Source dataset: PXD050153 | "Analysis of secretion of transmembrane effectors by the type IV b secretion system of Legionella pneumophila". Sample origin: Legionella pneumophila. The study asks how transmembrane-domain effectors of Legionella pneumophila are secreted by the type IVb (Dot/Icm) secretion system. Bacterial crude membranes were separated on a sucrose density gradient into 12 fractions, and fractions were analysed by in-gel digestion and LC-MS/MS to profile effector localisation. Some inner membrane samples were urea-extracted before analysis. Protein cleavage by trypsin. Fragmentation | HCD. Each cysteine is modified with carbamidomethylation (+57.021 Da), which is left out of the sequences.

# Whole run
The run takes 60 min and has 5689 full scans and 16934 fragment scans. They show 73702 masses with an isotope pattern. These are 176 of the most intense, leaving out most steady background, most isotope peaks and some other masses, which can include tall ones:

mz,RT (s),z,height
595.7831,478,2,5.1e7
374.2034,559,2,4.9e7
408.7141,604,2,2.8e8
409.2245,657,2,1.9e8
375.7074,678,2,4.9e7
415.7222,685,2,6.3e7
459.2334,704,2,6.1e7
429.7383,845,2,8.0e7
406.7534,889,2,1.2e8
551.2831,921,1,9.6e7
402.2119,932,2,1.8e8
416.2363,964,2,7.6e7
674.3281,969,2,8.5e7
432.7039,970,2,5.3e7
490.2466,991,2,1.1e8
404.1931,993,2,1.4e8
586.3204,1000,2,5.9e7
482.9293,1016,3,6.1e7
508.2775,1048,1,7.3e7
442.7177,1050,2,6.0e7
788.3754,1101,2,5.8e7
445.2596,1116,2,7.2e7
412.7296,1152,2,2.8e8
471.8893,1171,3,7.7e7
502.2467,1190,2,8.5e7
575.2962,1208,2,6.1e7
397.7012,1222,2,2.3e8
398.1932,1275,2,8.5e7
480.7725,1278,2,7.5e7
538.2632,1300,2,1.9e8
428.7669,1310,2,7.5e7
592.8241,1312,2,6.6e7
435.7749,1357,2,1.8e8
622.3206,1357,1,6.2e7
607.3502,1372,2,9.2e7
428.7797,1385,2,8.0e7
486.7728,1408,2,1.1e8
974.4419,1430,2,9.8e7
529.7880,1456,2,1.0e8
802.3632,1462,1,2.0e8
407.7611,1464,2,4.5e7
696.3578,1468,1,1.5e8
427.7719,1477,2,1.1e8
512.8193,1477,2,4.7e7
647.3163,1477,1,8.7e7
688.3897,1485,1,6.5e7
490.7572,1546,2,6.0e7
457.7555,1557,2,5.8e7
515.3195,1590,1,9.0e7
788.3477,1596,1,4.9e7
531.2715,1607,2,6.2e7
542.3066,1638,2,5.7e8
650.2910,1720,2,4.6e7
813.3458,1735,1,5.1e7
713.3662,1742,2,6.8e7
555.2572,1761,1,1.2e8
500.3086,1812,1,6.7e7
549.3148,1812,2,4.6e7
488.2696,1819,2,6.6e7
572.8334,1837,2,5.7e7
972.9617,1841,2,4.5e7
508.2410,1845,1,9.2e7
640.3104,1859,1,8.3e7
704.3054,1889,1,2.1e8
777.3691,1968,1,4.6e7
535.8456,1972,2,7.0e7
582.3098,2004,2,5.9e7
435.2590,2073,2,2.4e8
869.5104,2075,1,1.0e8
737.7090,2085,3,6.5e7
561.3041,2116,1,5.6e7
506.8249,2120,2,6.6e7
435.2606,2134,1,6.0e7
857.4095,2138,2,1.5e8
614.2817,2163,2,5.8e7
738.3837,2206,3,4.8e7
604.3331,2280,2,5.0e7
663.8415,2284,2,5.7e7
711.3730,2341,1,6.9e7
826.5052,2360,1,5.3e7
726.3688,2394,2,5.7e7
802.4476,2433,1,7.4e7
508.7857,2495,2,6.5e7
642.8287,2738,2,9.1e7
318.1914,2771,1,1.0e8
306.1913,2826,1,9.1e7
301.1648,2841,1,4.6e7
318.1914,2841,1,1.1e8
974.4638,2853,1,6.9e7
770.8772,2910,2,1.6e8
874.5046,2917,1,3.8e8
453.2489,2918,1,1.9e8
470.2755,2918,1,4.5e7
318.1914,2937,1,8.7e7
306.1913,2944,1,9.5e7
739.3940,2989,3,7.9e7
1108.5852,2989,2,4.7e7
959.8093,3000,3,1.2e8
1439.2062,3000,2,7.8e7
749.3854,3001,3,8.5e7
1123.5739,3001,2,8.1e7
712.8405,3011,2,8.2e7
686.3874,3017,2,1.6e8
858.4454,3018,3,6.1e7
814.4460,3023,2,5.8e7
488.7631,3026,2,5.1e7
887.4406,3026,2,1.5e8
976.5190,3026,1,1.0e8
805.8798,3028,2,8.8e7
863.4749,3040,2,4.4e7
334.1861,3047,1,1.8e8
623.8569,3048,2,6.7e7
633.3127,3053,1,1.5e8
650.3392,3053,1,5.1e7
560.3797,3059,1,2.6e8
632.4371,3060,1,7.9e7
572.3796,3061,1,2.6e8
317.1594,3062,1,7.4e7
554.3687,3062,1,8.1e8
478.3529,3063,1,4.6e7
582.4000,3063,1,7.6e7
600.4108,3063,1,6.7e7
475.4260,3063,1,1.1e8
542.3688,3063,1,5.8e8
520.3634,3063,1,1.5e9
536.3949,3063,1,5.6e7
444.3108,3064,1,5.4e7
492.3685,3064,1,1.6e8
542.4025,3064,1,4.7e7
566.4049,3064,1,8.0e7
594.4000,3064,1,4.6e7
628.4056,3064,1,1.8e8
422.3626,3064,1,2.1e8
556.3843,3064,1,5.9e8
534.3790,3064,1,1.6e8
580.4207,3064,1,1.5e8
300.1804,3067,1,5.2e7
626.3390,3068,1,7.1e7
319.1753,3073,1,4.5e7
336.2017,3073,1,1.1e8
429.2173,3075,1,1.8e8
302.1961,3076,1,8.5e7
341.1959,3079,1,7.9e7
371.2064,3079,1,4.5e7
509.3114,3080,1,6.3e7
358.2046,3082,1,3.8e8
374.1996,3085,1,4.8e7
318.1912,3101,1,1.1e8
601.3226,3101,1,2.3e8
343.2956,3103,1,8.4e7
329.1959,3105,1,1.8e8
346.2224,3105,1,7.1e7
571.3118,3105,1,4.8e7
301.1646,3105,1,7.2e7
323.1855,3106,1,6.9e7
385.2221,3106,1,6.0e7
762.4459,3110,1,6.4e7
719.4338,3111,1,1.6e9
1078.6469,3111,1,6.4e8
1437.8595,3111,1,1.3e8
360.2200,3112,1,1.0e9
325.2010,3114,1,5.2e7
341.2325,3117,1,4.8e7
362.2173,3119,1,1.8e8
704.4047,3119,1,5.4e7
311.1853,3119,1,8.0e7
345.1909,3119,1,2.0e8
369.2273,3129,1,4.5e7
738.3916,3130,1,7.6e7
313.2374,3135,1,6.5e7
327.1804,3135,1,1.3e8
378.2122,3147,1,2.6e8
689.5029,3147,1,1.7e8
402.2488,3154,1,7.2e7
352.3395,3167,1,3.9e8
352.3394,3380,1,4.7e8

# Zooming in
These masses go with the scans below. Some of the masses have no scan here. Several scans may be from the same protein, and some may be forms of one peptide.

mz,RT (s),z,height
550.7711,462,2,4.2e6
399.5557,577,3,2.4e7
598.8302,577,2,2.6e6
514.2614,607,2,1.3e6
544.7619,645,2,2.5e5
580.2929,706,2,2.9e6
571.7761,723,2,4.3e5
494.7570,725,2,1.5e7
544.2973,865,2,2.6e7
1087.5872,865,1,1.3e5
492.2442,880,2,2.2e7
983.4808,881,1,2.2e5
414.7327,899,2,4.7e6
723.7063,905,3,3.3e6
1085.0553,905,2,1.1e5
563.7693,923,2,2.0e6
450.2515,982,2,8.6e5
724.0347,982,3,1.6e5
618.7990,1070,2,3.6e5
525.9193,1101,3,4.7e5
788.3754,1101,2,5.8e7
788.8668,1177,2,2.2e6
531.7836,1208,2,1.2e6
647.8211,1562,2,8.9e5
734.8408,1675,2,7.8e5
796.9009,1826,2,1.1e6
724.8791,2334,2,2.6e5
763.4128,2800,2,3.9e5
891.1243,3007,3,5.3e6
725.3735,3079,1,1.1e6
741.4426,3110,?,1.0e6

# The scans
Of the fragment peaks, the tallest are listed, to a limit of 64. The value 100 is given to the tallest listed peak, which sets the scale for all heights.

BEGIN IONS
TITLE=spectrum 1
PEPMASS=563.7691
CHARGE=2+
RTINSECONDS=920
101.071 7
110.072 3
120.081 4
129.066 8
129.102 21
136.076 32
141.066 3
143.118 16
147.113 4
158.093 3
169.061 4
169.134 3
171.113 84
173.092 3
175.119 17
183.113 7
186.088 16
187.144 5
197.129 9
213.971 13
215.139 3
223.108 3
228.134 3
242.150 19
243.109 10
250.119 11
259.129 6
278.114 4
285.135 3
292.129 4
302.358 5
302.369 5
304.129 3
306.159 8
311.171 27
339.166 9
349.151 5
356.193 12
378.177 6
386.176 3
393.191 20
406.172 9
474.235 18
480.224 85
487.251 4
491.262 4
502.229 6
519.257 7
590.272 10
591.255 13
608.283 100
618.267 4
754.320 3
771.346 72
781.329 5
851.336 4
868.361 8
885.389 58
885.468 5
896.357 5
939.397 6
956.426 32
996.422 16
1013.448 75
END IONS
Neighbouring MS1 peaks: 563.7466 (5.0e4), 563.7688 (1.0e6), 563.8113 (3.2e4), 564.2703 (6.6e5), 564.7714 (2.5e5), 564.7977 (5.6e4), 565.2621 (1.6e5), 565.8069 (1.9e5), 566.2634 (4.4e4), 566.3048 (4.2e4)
Assignments:
101.071,immonium Q
129.066,int(GA)
136.076,immonium Y
143.118,a2
158.093,y1-NH3
171.113,b2
175.119,y1
186.088,int(AN)
242.150,b3
243.109,int(GAN)
250.119,int(NY-CO)
278.114,int(NY)
292.129,int(YQ)
306.159,y2
339.166,b4-NH3
349.151,int(ANY)
356.193,b4
386.176,y6²⁺
393.191,y3
406.172,int(NYQ)
480.224,y4
491.262,a5
502.229,b5-NH3
519.257,b5
590.272,y5-H2O
591.255,y5-NH3
608.283,y5
754.320,y6-NH3
771.346,y6
868.361,y7-NH3
885.389,y7
939.397,y8-NH3
956.426,y8
996.422,y9-NH3
1013.448,y9
Rank 1: LGANYQSSMR, 0.99

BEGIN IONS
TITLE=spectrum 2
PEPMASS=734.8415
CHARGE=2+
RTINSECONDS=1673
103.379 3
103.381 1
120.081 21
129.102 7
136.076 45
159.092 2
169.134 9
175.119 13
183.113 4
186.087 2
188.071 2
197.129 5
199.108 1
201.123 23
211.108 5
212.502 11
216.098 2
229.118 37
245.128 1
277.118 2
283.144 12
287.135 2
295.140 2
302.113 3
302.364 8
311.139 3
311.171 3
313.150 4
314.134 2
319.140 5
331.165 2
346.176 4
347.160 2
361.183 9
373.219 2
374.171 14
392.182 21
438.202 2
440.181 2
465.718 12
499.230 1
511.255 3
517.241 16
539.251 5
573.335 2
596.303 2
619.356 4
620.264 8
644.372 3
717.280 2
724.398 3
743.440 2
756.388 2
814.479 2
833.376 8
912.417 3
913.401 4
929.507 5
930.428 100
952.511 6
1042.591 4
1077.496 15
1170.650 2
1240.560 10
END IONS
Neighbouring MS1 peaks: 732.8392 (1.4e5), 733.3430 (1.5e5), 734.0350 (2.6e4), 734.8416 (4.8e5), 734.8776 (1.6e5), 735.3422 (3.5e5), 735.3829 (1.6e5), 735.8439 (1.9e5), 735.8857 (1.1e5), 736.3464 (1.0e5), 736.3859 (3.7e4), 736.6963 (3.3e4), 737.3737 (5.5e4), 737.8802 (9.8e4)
Assignments:
120.081,immonium F
136.076,immonium Y
169.134,int(PV-CO)
175.119,y1
197.129,int(PV)
201.123,a2
211.108,b2-H2O
229.118,b2
245.128,int(FP)
283.144,int(YF-CO)
311.139,int(YF)
311.171,int(PVN)
361.183,y3
374.171,b3-H2O
392.182,b3
465.718,y9²⁺
511.255,a4
539.251,b4
620.264,y6
717.280,y7-NH3
833.376,y8
912.417,y9-H2O
913.401,y9-NH3
930.428,y9
1077.496,y10
1240.560,y11
Rank 1: EVYFPVNGSDADR, 0.99

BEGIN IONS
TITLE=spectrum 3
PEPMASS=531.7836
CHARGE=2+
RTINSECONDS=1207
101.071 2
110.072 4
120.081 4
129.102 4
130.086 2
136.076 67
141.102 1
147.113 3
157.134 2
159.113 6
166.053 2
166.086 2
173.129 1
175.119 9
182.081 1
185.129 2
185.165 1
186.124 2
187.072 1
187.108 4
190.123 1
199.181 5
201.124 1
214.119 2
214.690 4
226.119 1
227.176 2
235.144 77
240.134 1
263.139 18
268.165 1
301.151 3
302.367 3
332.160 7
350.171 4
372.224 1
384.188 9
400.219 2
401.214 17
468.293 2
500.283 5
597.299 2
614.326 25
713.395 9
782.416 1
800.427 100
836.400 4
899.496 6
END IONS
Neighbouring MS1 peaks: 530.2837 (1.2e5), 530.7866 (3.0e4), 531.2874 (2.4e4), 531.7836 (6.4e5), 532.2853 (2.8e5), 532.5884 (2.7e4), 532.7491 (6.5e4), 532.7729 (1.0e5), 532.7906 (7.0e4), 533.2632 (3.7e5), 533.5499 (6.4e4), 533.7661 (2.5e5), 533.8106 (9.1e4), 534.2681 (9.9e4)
Assignments:
136.076,immonium Y
159.113,int(VS-CO)
175.119,y1
186.124,int(VN-CO)
187.108,int(VS)
214.119,int(VN)
235.144,a2
263.139,b2
301.151,int(SVN)
332.160,b3-H2O
350.171,b3
384.188,y3-NH3
400.219,int(VSVN)
401.214,y3
500.283,y4
597.299,y5-NH3
614.326,y5
713.395,y6
782.416,y7-H2O
800.427,y7
899.496,y8
Rank 1: YVSVNVPER, 0.99

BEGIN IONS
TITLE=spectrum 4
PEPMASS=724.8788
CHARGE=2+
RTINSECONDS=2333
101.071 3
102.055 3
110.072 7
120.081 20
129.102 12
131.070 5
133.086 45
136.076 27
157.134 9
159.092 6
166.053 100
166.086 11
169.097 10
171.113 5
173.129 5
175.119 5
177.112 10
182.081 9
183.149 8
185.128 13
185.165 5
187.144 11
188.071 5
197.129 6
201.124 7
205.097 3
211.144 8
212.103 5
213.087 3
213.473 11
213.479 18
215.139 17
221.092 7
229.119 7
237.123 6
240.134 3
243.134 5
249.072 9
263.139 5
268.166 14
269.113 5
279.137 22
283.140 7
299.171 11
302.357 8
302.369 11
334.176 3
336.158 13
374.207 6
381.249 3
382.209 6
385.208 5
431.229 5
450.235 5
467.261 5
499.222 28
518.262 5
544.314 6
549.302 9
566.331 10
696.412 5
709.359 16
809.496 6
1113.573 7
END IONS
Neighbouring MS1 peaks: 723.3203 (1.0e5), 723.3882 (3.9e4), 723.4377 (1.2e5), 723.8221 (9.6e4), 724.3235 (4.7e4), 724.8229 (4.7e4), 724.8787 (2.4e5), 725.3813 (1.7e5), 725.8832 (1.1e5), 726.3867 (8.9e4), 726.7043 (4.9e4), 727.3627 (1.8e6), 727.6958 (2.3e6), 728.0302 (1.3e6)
Assignments:
102.055,y1-CH4SO
136.076,immonium Y
157.134,a2
166.053,y1
169.097,int(PA)
171.113,int(AV)
183.149,int(PI-CO)
185.128,b2
211.144,int(PI)
212.103,int(NP)
215.139,y2-CH4SO
221.092,int(YG)
268.166,int(PAV)
279.137,y2
283.140,int(ANP)
299.171,b3
334.176,int(IYG)
336.158,y3
374.207,int(PIY)
382.209,int(NPAV)
385.208,int(SSPI)
431.229,int(PIYG)
450.235,b5-NH3
467.261,b5
499.222,y4
544.314,int(PIYGL)
549.302,b6-NH3
566.331,b6
709.359,y6
Rank 1: LANPAVSSPIYGLM[Oxidation], 0.99

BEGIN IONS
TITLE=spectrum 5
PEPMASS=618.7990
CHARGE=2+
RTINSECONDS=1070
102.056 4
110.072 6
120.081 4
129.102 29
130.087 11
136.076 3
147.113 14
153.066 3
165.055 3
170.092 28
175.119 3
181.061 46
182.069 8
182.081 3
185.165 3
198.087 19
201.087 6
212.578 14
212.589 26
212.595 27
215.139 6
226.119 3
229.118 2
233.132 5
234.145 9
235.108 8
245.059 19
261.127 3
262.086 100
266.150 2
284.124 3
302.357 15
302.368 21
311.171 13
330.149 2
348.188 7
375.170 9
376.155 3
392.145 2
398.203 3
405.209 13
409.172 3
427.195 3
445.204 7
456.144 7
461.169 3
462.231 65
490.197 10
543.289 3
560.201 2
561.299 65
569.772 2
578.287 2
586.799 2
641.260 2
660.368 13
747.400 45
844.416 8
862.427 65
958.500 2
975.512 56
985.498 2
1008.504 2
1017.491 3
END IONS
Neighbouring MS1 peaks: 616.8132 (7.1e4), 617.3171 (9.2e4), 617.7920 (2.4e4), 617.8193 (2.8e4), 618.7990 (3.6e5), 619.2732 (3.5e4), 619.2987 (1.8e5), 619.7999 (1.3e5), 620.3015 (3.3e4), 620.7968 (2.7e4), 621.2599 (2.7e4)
Assignments:
129.102,y1-H2O
130.087,y1-NH3
147.113,y1
198.087,b2-CH4SO
229.118,int(LD)
233.132,int(M[Oxidation]L-CO)
234.145,y2
245.059,b2-NH3
261.127,int(M[Oxidation]L)
262.086,b2
311.171,b3-CH4SO
348.188,y3
375.170,b3
376.155,int(M[Oxidation]LD)
405.209,y4
445.204,y5-NH3
462.231,y5
490.197,b4
543.289,y6-H2O
560.201,b5-NH3
561.299,y6
586.799,p-CH4SO²⁺
660.368,y7
747.400,y8
844.416,y9-H2O
862.427,y9
975.512,y10
Rank 1: NM[Oxidation]LDSVVGGNSK, 0.99

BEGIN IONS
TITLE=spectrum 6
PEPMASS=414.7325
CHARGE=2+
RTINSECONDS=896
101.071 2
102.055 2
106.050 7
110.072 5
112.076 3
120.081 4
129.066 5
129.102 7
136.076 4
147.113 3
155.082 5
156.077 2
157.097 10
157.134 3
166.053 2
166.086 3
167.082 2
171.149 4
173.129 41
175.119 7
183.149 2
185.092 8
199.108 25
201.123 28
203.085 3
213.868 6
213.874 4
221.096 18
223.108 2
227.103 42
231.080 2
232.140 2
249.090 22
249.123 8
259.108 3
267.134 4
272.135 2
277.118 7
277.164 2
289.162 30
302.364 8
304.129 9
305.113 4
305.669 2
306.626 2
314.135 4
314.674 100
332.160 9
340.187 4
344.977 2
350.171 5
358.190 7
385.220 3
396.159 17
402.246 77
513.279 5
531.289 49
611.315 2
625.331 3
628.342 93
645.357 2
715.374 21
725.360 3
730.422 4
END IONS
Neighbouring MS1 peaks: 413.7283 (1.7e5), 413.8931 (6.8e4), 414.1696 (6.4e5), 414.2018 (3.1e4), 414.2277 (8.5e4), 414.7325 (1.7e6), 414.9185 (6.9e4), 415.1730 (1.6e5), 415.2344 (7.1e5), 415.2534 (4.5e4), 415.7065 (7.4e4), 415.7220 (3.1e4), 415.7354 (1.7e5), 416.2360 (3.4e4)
Assignments:
102.055,immonium E
157.097,int(SP-CO)
167.082,int(SP-H2O)
173.129,a2
175.119,y1
185.092,int(SP)
199.108,int(PE-CO)
201.123,b2
227.103,int(PE)
232.140,y2
272.135,y3-NH3
289.162,y3
305.669,y6-H2O²⁺
314.135,int(SPE)
314.674,y6²⁺
340.187,int(PEI)
358.190,y7²⁺
385.220,y4-NH3
402.246,y4
513.279,y5-H2O
531.289,y5
611.315,y6-NH3
628.342,y6
715.374,y7
Rank 1: ISPEIGGR, 0.99

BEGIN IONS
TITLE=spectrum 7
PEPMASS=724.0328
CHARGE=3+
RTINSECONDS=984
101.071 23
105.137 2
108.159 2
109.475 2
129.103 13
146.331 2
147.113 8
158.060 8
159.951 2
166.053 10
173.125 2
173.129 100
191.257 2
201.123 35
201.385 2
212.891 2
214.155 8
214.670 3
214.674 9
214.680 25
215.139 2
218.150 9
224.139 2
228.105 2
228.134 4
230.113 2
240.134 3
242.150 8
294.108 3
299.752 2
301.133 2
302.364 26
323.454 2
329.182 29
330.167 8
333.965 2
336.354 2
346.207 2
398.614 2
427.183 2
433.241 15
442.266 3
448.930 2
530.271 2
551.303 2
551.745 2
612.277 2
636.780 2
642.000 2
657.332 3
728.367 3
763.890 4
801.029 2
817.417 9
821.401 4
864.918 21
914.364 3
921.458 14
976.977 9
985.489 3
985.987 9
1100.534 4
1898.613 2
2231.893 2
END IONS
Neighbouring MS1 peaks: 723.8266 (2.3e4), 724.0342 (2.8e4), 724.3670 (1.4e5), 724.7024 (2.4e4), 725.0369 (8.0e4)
Assignments:
101.071,immonium Q
129.103,y1-H2O
147.113,y1
173.129,a2
201.123,b2
214.155,int(QL-CO)
218.150,y2
228.134,int(VQ)
242.150,int(QL)
329.182,b3
346.207,y3
433.241,y4
442.266,b4
657.332,y13²⁺
728.367,y15²⁺
763.890,y16²⁺
817.417,y8
821.401,y17²⁺
864.918,y18²⁺
921.458,y19²⁺
976.977,b20²⁺
985.489,y20²⁺
1100.534,y11
Rank 1: TVQLSN[Deamidated]AAAGRPADNGNVSQAK, 0.99

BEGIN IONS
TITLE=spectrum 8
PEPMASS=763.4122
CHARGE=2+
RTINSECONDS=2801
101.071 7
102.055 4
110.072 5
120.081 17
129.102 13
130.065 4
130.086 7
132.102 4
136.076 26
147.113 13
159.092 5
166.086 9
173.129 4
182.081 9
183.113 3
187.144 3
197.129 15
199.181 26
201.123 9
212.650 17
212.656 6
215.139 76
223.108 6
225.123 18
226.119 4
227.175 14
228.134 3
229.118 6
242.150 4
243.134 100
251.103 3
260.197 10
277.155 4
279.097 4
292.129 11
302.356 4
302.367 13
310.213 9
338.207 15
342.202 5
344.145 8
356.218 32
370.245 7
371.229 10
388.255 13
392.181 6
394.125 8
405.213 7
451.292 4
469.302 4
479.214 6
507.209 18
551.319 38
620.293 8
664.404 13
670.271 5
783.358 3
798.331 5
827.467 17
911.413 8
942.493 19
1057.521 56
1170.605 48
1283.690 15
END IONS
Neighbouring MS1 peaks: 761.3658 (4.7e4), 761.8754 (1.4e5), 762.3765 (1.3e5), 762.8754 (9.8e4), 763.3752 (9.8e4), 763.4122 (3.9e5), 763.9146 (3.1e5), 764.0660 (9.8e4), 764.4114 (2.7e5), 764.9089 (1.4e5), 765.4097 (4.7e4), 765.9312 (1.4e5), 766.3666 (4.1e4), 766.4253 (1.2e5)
Assignments:
101.071,immonium Q
102.055,a1
129.102,y1-H2O
130.086,y1-NH3
136.076,immonium Y
147.113,y1
199.181,int(LI-CO)
201.123,int(ID-CO)
215.139,a2
225.123,b2-H2O
227.175,int(LI)
229.118,int(ID)
242.150,int(QI)
243.134,b2
251.103,int(DY-CO)
260.197,y2
277.155,int(YI)
279.097,int(DY)
292.129,int(YQ)
338.207,b3-H2O
342.202,int(IID)
344.145,int(IDD)
356.218,b3
370.245,y3-H2O
371.229,y3-NH3
388.255,y3
392.181,int(DYI)
394.125,int(DDY)
405.213,int(IYQ)
451.292,b4-H2O
469.302,b4
507.209,int(IDDY)
551.319,y4
664.404,y5
827.467,y6
942.493,y7
1057.521,y8
1170.605,y9
1283.690,y10
Rank 1: ELIIDDYIYQIK, 0.99

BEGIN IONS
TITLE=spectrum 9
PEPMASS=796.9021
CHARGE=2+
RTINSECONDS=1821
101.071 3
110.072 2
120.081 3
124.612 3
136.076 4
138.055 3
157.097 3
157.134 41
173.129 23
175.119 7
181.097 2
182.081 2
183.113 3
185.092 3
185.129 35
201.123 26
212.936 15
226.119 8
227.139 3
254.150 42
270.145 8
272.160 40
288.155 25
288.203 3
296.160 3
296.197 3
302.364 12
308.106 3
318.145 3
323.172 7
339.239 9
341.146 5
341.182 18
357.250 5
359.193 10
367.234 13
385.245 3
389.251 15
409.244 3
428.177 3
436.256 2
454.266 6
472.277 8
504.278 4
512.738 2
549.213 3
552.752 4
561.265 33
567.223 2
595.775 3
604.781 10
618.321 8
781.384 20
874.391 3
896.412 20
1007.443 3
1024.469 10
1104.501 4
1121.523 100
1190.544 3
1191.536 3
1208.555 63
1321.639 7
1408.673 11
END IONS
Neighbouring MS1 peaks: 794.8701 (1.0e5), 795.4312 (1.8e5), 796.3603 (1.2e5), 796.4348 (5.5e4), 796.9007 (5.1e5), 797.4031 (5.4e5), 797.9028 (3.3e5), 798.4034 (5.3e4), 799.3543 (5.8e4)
Assignments:
101.071,immonium Q
136.076,immonium Y
157.097,int(SP-CO)
157.134,a2
173.129,int(IS-CO)
175.119,y1
183.113,int(IS-H2O)
185.092,int(SP)
185.129,b2
201.123,int(IS)
226.119,int(PQ)
254.150,b3-H2O
270.145,int(SIS-H2O)
272.160,b3
288.155,int(SIS)
288.203,y2
341.146,int(PQN[Deamidated])
357.250,a4
367.234,b4-H2O
385.245,b4
389.251,y3
428.177,int(SPQN[Deamidated])
454.266,b5-H2O
472.277,b5
504.278,y4
512.738,y8²⁺
552.752,y9-NH3²⁺
561.265,y9²⁺
595.775,y10-H2O²⁺
604.781,y10²⁺
618.321,y5
781.384,y6
896.412,y7
1007.443,y8-NH3
1024.469,y8
1104.501,y9-NH3
1121.523,y9
1190.544,y10-H2O
1191.536,y10-NH3
1208.555,y10
1321.639,y11
1408.673,y12
Rank 1: AISISPQN[Deamidated]YNDTLR, 0.99

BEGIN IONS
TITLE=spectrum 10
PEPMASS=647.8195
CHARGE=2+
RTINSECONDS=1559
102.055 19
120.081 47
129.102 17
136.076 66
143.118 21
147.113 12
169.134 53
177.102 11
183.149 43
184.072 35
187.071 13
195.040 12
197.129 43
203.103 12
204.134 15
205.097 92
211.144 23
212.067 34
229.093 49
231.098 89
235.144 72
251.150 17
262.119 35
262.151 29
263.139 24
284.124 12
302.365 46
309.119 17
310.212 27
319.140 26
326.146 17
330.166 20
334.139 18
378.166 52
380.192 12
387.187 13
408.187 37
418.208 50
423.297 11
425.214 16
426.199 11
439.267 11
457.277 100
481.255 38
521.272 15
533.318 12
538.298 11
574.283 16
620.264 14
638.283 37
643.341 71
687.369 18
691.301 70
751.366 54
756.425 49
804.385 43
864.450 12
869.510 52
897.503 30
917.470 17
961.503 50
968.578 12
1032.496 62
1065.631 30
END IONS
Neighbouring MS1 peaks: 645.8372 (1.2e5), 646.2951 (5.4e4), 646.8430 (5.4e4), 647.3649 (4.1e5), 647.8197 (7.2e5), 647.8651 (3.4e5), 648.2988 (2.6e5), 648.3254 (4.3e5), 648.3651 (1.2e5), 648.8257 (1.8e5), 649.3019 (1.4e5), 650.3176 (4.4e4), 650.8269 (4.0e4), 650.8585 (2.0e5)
Assignments:
102.055,immonium E
120.081,immonium F
129.102,y1-H2O
147.113,y1
177.102,a2
205.097,b2
334.139,b3
481.255,y8²⁺
574.283,y10²⁺
638.283,y5
687.369,y6-CH4SO
751.366,y6
864.450,y7
897.503,y8-CH4SO
961.503,y8
Rank 1: FGEPILSQEM[Oxidation]K, 0.95

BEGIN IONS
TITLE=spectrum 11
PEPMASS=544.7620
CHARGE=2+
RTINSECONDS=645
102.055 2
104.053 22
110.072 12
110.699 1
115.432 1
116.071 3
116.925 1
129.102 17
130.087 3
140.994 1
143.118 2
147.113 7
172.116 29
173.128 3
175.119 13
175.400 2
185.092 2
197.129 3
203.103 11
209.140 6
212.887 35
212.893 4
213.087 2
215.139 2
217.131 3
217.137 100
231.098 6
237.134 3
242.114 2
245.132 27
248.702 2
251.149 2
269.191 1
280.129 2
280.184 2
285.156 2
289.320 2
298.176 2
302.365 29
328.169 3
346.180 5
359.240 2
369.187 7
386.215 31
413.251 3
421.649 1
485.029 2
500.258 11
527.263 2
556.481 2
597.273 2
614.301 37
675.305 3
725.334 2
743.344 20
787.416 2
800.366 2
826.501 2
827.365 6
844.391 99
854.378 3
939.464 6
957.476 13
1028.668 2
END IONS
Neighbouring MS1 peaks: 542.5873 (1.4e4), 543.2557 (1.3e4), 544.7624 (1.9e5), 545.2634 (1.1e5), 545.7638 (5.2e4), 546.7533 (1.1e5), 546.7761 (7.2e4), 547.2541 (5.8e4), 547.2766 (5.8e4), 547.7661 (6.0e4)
Assignments:
102.055,immonium E
104.053,immonium M
175.119,y1
197.129,int(LT-H2O)
203.103,int(TE-CO)
213.087,int(TE-H2O)
215.139,int(LT)
217.137,a2
231.098,int(TE)
245.132,b2
328.169,b3-H2O
346.180,b3
369.187,y3-NH3
386.215,y3
500.258,y4
597.273,y5-NH3
614.301,y5
725.334,y6-H2O
743.344,y6
800.366,b7
827.365,y7-NH3
844.391,y7
939.464,y8-H2O
957.476,y8
Rank 1: MLTENNPNR, 0.99

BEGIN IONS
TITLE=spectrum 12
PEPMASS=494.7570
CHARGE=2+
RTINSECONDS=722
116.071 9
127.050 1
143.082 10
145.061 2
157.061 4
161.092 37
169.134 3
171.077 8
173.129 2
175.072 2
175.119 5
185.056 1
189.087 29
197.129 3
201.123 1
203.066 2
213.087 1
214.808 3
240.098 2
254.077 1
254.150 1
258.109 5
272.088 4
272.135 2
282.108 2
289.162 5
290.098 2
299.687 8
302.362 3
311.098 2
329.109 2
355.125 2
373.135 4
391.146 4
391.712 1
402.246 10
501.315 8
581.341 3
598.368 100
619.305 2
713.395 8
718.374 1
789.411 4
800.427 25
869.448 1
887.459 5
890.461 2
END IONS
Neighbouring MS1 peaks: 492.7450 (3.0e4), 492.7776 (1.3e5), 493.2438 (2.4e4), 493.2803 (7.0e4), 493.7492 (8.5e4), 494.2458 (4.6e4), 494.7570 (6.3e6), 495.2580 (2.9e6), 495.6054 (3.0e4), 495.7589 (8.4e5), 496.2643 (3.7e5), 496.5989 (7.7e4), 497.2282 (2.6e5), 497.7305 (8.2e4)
Assignments:
157.061,int(SS-H2O)
161.092,a2
169.134,int(PV-CO)
171.077,b2-H2O
175.072,int(SS)
175.119,y1
185.056,int(SD-H2O)
189.087,b2
197.129,int(PV)
203.066,int(SD)
213.087,int(DP)
258.109,b3-H2O
272.088,int(SSD-H2O)
272.135,y2-NH3
289.162,y2
290.098,int(SSD)
299.687,y5²⁺
373.135,b4-H2O
391.146,b4
391.712,y7-H2O²⁺
402.246,y3
501.315,y4
581.341,y5-NH3
598.368,y5
713.395,y6
800.427,y7
869.448,y8-H2O
887.459,y8
Rank 1: TSSDPVINR, 0.99

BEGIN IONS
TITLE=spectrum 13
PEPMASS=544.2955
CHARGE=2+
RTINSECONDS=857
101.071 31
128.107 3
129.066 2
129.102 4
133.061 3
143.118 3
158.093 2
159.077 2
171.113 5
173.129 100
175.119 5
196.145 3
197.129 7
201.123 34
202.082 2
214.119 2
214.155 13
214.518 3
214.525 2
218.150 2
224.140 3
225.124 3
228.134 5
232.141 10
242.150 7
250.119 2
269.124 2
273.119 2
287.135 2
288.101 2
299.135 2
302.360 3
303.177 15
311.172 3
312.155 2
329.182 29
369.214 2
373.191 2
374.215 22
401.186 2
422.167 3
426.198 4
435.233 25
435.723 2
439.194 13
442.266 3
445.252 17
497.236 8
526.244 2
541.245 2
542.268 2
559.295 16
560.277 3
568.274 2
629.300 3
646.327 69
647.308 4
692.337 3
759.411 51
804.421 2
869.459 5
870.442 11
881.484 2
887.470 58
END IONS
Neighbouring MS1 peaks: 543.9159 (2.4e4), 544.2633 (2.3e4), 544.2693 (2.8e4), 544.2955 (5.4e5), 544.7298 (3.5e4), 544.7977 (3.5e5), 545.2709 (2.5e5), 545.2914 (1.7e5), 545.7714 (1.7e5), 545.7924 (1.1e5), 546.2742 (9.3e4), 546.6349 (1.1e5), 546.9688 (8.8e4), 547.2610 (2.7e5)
Against scan 7, this peptide measures about 1082.50 Da lighter. The peaks in common include scan 7's b2, b3 and b4.
Assignments:
101.071,immonium Q
129.066,int(AG)
158.093,y1-NH3
173.129,a2
175.119,y1
201.123,b2
202.082,int(SN)
214.119,int(AAA)
214.155,int(QL-CO)
228.134,int(VQ)
232.141,y2
242.150,int(QL)
273.119,int(SNA)
303.177,y3
311.172,b3-H2O
312.155,b3-NH3
329.182,b3
374.215,y4
435.233,y9-H2O²⁺
435.723,y9-NH3²⁺
442.266,b4
445.252,y5
542.268,y6-NH3
559.295,y6
629.300,y7-NH3
646.327,y7
759.411,y8
869.459,y9-H2O
870.442,y9-NH3
887.470,y9
Rank 1: TVQLSNAAAGR, 0.99

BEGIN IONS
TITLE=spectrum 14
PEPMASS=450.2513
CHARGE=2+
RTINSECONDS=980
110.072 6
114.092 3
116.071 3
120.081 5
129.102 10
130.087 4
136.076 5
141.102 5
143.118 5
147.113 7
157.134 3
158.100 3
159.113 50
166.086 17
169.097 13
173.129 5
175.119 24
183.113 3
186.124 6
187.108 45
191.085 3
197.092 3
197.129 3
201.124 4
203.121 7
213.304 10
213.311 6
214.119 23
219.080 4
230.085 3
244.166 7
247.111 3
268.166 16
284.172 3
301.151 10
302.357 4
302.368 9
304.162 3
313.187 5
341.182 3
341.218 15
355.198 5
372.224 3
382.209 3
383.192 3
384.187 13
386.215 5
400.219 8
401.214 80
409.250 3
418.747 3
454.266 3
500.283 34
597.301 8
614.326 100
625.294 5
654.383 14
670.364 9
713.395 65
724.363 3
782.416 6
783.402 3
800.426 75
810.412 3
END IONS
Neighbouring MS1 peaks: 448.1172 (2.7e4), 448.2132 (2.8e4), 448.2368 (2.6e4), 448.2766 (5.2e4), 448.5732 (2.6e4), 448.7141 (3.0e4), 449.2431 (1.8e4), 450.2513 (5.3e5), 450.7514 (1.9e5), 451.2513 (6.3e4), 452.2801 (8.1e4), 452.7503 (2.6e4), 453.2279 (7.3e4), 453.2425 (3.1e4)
Relative to scan 3, this peptide measures about 163.06 Da lighter. Recurring here: that scan's y1, y3, y4, y5, y6 and y7. Shifted by that mass: scan 3's b3 to 187.108 (b2 here).
Assignments:
159.113,a2
169.097,b2-H2O
175.119,y1
186.124,int(VN-CO)
187.108,b2
197.129,int(VP)
214.119,int(VN)
268.166,b3-H2O
301.151,int(SVN)
304.162,y2
313.187,int(VNV)
372.224,a4
382.209,b4-H2O
383.192,b4-NH3
384.187,y3-NH3
400.219,b4
401.214,y3
500.283,y4
597.301,y5-NH3
614.326,y5
713.395,y6
782.416,y7-H2O
783.402,y7-NH3
800.426,y7
Rank 1: VSVNVPER, 0.99

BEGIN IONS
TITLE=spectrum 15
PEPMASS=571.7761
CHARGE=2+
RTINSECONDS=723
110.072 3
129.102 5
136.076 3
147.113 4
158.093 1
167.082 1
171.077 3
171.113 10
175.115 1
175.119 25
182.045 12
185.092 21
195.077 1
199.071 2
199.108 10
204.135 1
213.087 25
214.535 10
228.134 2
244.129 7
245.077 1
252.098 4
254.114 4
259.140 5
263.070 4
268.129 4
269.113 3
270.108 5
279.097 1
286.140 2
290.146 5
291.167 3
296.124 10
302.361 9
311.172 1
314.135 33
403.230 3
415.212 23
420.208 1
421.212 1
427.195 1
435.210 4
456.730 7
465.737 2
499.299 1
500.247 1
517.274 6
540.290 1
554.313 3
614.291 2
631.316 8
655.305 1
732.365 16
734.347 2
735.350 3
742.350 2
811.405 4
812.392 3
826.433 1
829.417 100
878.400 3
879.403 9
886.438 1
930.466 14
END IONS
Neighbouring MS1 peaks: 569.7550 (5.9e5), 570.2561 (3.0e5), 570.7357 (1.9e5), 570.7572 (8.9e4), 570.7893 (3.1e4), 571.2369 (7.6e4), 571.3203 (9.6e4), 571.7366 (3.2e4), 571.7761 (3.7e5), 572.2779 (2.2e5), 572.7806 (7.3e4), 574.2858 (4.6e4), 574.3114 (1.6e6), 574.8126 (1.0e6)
Assignments:
158.093,y1-NH3
171.113,int(PT-CO)
175.119,y1
185.092,a2
195.077,b2-H2O
199.108,int(PT)
213.087,b2
228.134,int(NI)
286.140,a3
290.146,y2
296.124,b3-H2O
314.135,b3
403.230,y3
415.212,y7²⁺
427.195,int(PTNN)
456.730,y8-H2O²⁺
465.737,y8²⁺
500.247,y4-NH3
517.274,y4
614.291,y5-NH3
631.316,y5
655.305,int(PTNNID)
732.365,y6
811.405,y7-H2O
812.392,y7-NH3
829.417,y7
930.466,y8
Rank 1: DPTPTNNIDR, 0.99

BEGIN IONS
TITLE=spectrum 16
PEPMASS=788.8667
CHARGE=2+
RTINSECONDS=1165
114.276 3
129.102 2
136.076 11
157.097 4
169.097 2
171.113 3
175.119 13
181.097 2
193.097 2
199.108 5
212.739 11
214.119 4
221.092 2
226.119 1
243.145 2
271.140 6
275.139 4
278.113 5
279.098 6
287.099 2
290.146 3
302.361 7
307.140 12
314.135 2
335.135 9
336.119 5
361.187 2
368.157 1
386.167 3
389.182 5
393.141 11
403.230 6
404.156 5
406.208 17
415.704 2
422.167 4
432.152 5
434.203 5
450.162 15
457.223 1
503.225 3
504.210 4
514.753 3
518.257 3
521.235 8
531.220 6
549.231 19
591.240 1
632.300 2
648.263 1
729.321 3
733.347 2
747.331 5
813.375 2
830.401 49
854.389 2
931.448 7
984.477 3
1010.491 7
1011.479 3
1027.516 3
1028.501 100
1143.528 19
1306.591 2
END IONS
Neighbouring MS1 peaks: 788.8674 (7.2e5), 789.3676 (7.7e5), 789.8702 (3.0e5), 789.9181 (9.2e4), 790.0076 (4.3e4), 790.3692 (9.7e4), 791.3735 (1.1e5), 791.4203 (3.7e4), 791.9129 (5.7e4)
Assignments:
129.102,a2
136.076,immonium Y
157.097,b2
171.113,int(PT-CO)
175.119,y1
181.097,int(PT-H2O)
193.097,int(GY-CO)
199.108,int(PT)
214.119,b3
221.092,int(GY)
243.145,a4
271.140,b4
278.113,int(GGY)
279.098,int(YD)
290.146,y2
314.135,int(DPT)
335.135,int(GGGY)
336.119,int(GYD)
393.141,int(GGYD)
403.230,y3
406.208,a5
415.704,y7²⁺
434.203,b5
457.223,y8-H2O²⁺
514.753,y9²⁺
518.257,y4
521.235,a6
531.220,b6-H2O
549.231,b6
632.300,y5
729.321,b8-H2O
733.347,y6
747.331,b8
813.375,y7-NH3
830.401,y7
931.448,y8
1010.491,y9-H2O
1011.479,y9-NH3
1028.501,y9
1143.528,y10
1306.591,y11
Rank 1: VGGGYDPTPTNDIDR, 0.99

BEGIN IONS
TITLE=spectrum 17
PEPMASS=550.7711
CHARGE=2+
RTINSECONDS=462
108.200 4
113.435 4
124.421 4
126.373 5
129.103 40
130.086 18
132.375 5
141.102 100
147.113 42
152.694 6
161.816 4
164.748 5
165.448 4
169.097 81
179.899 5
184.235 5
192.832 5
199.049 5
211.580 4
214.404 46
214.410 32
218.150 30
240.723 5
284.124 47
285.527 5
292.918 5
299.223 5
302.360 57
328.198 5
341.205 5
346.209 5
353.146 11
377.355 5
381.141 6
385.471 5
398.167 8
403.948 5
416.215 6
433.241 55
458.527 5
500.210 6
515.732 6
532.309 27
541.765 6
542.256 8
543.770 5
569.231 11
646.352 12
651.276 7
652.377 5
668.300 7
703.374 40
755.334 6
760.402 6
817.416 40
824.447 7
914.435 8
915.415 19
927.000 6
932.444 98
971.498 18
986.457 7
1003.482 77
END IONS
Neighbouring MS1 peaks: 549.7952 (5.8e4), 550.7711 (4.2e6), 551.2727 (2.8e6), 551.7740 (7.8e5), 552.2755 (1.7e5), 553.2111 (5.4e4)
Compared with scan 7, this peptide measures about 1069.55 Da lighter. Shared peaks include scan 7's y1, y2, y3, y4 and y8.
Assignments:
129.103,y1-H2O
130.086,y1-NH3
141.102,a2
147.113,y1
169.097,b2
218.150,y2
284.124,b3
328.198,y3-H2O
346.209,y3
381.141,b4-NH3
398.167,b4
416.215,y4-NH3
433.241,y4
532.309,y5
541.765,p-H2O²⁺
542.256,p-NH3²⁺
569.231,b6
646.352,y6
651.276,b7-NH3
668.300,b7
703.374,y7
755.334,b8
817.416,y8
914.435,y9-H2O
915.415,y9-NH3
932.444,y9
986.457,y10-NH3
1003.482,y10
Rank 1: PADNGNVSQAK, 0.99

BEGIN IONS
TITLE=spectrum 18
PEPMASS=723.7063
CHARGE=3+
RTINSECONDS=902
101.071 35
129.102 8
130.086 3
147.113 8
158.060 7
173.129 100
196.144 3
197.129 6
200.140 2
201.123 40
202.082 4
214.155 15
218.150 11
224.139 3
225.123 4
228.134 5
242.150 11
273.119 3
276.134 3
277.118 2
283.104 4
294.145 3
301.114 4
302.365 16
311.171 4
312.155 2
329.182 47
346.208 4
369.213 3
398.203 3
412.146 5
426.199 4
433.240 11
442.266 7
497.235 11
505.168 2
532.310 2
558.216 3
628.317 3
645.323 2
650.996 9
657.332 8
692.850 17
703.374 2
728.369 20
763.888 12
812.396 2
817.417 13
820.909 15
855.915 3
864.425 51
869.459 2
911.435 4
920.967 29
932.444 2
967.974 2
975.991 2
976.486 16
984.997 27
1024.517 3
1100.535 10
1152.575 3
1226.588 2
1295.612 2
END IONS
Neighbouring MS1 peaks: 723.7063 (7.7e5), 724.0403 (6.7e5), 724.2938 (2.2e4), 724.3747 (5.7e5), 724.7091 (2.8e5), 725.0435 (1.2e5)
Compared with scan 7, the neutral mass is about 0.98 Da lighter. Recurring here: scan 7's y2, y3, y4, y8, y11, y13²⁺, y15²⁺ and y16²⁺. Moved by the same mass, divided by the ion's charge: scan 7's b20²⁺ to 976.486, y17²⁺ to 820.909, y18²⁺ to 864.425, y19²⁺ to 920.967, y20²⁺ to 984.997.
Assignments:
101.071,immonium Q
129.102,y1-H2O
130.086,y1-NH3
147.113,y1
173.129,a2
200.140,y2-H2O
201.123,b2
202.082,int(SN)
214.155,int(QL-CO)
218.150,y2
228.134,int(VQ)
242.150,int(QL)
273.119,int(SNA)
301.114,int(ADN)
311.171,b3-H2O
312.155,b3-NH3
329.182,b3
346.208,y3
433.240,y4
442.266,b4
532.310,y5
657.332,y13²⁺
692.850,y14²⁺
703.374,y7
728.369,y15²⁺
763.888,y16²⁺
812.396,y17-NH3²⁺
817.417,y8
820.909,y17²⁺
855.915,y18-NH3²⁺
864.425,y18²⁺
920.967,y19²⁺
932.444,y9
967.974,b20-NH3²⁺
975.991,y20-H2O²⁺
976.486,b20²⁺
984.997,y20²⁺
1100.535,y11
Rank 1: TVQLSNAAAGRPADNGNVSQAK, 0.99

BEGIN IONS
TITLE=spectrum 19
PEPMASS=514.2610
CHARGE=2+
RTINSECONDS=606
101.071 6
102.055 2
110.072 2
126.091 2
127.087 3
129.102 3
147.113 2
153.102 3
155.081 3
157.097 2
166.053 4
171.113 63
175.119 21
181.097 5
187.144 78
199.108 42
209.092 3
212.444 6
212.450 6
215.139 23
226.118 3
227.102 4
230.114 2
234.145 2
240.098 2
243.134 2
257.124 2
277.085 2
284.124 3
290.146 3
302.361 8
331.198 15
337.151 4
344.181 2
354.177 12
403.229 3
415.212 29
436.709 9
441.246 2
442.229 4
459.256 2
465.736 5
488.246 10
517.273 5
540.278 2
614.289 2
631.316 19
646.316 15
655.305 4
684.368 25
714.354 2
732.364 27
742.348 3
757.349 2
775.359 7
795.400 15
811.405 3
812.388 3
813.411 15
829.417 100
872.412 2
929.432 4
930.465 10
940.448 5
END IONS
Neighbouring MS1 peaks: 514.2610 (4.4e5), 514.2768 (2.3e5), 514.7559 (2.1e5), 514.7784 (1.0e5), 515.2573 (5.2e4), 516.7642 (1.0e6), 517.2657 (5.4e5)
Compared with scan 15, the neutral mass is about 115.03 Da lighter. Shared peaks include scan 15's y3, y4, y5, y6, y7, y7²⁺, y8 and y8²⁺. Shifted by that mass: that scan's b3 to 199.108 (b2 here).
Assignments:
171.113,a2
175.119,y1
181.097,b2-H2O
199.108,b2
290.146,y2
403.229,y3
415.212,y7²⁺
465.736,y8²⁺
517.273,y4
540.278,int(PTNNI)
614.289,y5-NH3
631.316,y5
655.305,int(PTNNID)
714.354,y6-H2O
732.364,y6
811.405,y7-H2O
812.388,y7-NH3
829.417,y7
930.465,y8
Rank 1: PTPTNNIDR, 0.99

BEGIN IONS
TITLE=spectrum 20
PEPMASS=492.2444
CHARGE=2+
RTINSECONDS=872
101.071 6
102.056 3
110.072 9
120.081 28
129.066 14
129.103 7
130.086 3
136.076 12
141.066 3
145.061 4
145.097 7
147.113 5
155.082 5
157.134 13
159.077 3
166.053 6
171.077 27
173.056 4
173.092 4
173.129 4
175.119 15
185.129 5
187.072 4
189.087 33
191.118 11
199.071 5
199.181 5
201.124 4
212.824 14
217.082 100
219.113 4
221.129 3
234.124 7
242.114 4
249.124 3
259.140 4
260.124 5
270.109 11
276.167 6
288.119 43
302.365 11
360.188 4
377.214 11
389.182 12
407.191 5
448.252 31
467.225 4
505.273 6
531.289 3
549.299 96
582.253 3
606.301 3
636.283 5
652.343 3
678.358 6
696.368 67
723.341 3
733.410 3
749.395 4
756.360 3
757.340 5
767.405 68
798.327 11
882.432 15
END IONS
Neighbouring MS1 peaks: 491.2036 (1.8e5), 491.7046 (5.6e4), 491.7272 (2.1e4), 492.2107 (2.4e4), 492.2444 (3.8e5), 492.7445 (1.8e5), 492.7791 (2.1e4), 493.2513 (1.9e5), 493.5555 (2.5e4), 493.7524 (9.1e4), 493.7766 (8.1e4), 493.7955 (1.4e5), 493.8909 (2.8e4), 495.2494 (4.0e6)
Assignments:
120.081,immonium F
145.097,int(TA-CO)
155.082,int(TA-H2O)
159.077,int(DA-CO)
173.092,int(TA)
175.119,y1
187.072,int(DA)
189.087,a2
191.118,int(AF-CO)
199.071,b2-H2O
217.082,b2
219.113,int(AF)
221.129,int(FT-CO)
249.124,int(FT)
259.140,y2-NH3
260.124,a3
270.109,b3-H2O
276.167,y2
288.119,b3
360.188,y3-NH3
377.214,y3
448.252,y4
531.289,y5-H2O
549.299,y5
678.358,y6-H2O
696.368,y6
749.395,y7-H2O
767.405,y7
882.432,y8
Rank 1: TDAFTATTR, 0.99

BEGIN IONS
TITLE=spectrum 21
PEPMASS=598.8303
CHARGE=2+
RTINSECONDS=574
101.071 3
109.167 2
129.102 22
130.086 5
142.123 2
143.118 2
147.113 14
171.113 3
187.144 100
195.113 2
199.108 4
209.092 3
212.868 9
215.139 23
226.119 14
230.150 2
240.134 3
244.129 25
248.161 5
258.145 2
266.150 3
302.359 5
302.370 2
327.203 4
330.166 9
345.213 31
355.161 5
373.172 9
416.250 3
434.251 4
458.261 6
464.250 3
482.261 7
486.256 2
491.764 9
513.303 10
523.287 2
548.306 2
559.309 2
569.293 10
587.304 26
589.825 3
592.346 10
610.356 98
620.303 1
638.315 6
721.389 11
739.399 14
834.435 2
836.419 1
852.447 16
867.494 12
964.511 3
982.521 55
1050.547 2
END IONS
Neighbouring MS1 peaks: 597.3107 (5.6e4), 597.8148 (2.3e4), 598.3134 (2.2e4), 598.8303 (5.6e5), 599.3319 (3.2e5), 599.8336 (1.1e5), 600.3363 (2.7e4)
Assignments:
129.102,y1-H2O
130.086,y1-NH3
147.113,y1
171.113,int(PT-CO)
187.144,a2
195.113,int(PP)
199.108,int(PT)
215.139,b2
230.150,y2-H2O
240.134,int(KE-H2O)
244.129,int(DK)
248.161,y2
258.145,int(KE)
266.150,int(PPA)
327.203,y3-H2O
330.166,b3
345.213,y3
355.161,int(DKE-H2O)
373.172,int(DKE)
416.250,y4
434.251,y8²⁺
458.261,b4
464.250,int(PPAPT)
486.256,int(IDKE)
491.764,y9²⁺
513.303,y5
548.306,y10²⁺
559.309,a5
569.293,b5-H2O
587.304,b5
589.825,p-H2O²⁺
592.346,y6-H2O
610.356,y6
721.389,y7-H2O
739.399,y7
834.435,b8-H2O
852.447,b8
867.494,y8
964.511,y9-H2O
982.521,y9
1050.547,b10
Rank 1: TIDKEPPAPTK, 0.99

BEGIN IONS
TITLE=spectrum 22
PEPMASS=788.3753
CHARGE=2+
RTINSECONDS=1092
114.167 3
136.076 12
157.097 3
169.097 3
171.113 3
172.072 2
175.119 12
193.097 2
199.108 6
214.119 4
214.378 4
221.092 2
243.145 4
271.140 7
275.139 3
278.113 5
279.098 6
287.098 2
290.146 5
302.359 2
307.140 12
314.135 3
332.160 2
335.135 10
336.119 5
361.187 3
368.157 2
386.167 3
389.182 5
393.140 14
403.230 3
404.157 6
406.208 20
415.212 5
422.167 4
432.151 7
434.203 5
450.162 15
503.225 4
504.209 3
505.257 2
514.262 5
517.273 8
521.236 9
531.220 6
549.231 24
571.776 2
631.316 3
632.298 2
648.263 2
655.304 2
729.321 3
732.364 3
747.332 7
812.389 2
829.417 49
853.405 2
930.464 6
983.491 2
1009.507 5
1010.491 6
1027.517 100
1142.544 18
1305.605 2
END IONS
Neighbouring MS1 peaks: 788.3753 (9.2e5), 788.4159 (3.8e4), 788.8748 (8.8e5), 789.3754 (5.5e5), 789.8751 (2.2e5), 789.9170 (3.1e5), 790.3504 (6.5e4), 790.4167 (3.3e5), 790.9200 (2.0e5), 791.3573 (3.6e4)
Relative to scan 15, the neutral mass is about 433.20 Da heavier. Recurring here: scan 15's y2, y3, y4, y5, y6, y7, y7²⁺ and y8. Shifted by that mass: that scan's b3 to 747.332 (b8 here).
Assignments:
136.076,immonium Y
157.097,b2
171.113,int(PT-CO)
172.072,int(GGG)
175.119,y1
193.097,int(GY-CO)
199.108,int(PT)
214.119,b3
221.092,int(GY)
243.145,a4
271.140,b4
278.113,int(GGY)
279.098,int(YD)
290.146,y2
314.135,int(DPT)
335.135,int(GGGY)
336.119,int(GYD)
393.140,int(GGYD)
403.230,y3
406.208,y7-H2O²⁺
415.212,y7²⁺
434.203,b5
505.257,y9-H2O²⁺
514.262,y9²⁺
517.273,y4
521.236,a6
531.220,b6-H2O
549.231,b6
571.776,y10²⁺
631.316,y5
655.304,int(PTNNID)
729.321,b8-H2O
732.364,y6
747.332,b8
812.389,y7-NH3
829.417,y7
930.464,y8
1009.507,y9-H2O
1010.491,y9-NH3
1027.517,y9
1142.544,y10
1305.605,y11
Rank 1: VGGGYDPTPTNNIDR, 0.99

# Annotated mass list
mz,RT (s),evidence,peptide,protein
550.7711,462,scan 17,PADNGNVSQAK,Transporter (A0A128XDU8)
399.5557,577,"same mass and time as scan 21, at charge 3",TIDKEPPAPTK,Transporter (A0A128XDU8)
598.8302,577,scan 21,TIDKEPPAPTK,Transporter (A0A128XDU8)
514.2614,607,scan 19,PTPTNNIDR,Transporter (A0A128XDU8)
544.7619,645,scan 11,MLTENNPNR,hbpA
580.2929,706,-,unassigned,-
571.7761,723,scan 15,DPTPTNNIDR,Transporter (A0A128XDU8)
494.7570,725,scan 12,TSSDPVINR,Transporter (A0A128XDU8)
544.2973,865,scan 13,TVQLSNAAAGR,Transporter (A0A128XDU8)
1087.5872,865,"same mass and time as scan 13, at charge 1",TVQLSNAAAGR,Transporter (A0A128XDU8)
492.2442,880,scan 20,TDAFTATTR,Transporter (A0A128XDU8)
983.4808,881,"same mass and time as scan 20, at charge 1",TDAFTATTR,Transporter (A0A128XDU8)
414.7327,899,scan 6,ISPEIGGR,Transporter (A0A128XDU8)
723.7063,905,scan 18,TVQLSNAAAGRPADNGNVSQAK,Transporter (A0A128XDU8)
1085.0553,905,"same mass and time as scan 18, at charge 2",TVQLSNAAAGRPADNGNVSQAK,Transporter (A0A128XDU8)
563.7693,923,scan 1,LGANYQSSMR,Transporter (A0A128XDU8)
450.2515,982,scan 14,VSVNVPER,hbpA
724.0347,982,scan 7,TVQLSN[Deamidated]AAAGRPADNGNVSQAK,Transporter (A0A128XDU8)
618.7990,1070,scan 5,NM[Oxidation]LDSVVGGNSK,hbpA
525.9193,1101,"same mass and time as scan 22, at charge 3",VGGGYDPTPTNNIDR,Transporter (A0A128XDU8)
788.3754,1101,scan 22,VGGGYDPTPTNNIDR,Transporter (A0A128XDU8)
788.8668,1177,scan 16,VGGGYDPTPTNDIDR,Transporter (A0A128XDU8) (or a close relative)
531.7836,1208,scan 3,YVSVNVPER,hbpA
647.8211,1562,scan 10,FGEPILSQEM[Oxidation]K,hbpA
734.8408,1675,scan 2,EVYFPVNGSDADR,hbpA
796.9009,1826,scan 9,AISISPQN[Deamidated]YNDTLR,Transporter (A0A128XDU8)
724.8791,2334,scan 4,LANPAVSSPIYGLM[Oxidation],hbpA
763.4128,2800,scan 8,ELIIDDYIYQIK,hbpA
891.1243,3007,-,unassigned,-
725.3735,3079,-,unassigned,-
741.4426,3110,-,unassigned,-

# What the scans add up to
- Scans 1, 6, 7, 9, 12, 13, 15, 16, 17, 18, 19, 20, 21 and 22: 13 peptides of Transporter (JBJ86_07890, A0A128XDU8). These scans cover residues 181-188, 259-268, 343-378, 395-409, 444-461 and 482-492 of its 492 residues. 1 of the peptides could also come from a close relative.
- Scans 2, 3, 4, 5, 8, 10, 11 and 14: 8 peptides of Extracellular solute-binding protein (hbpA, A0A378K4A6). These scans cover residues 172-183, 185-198, 295-303, 315-327, 384-394, 414-425 and 672-680 of its 727 residues.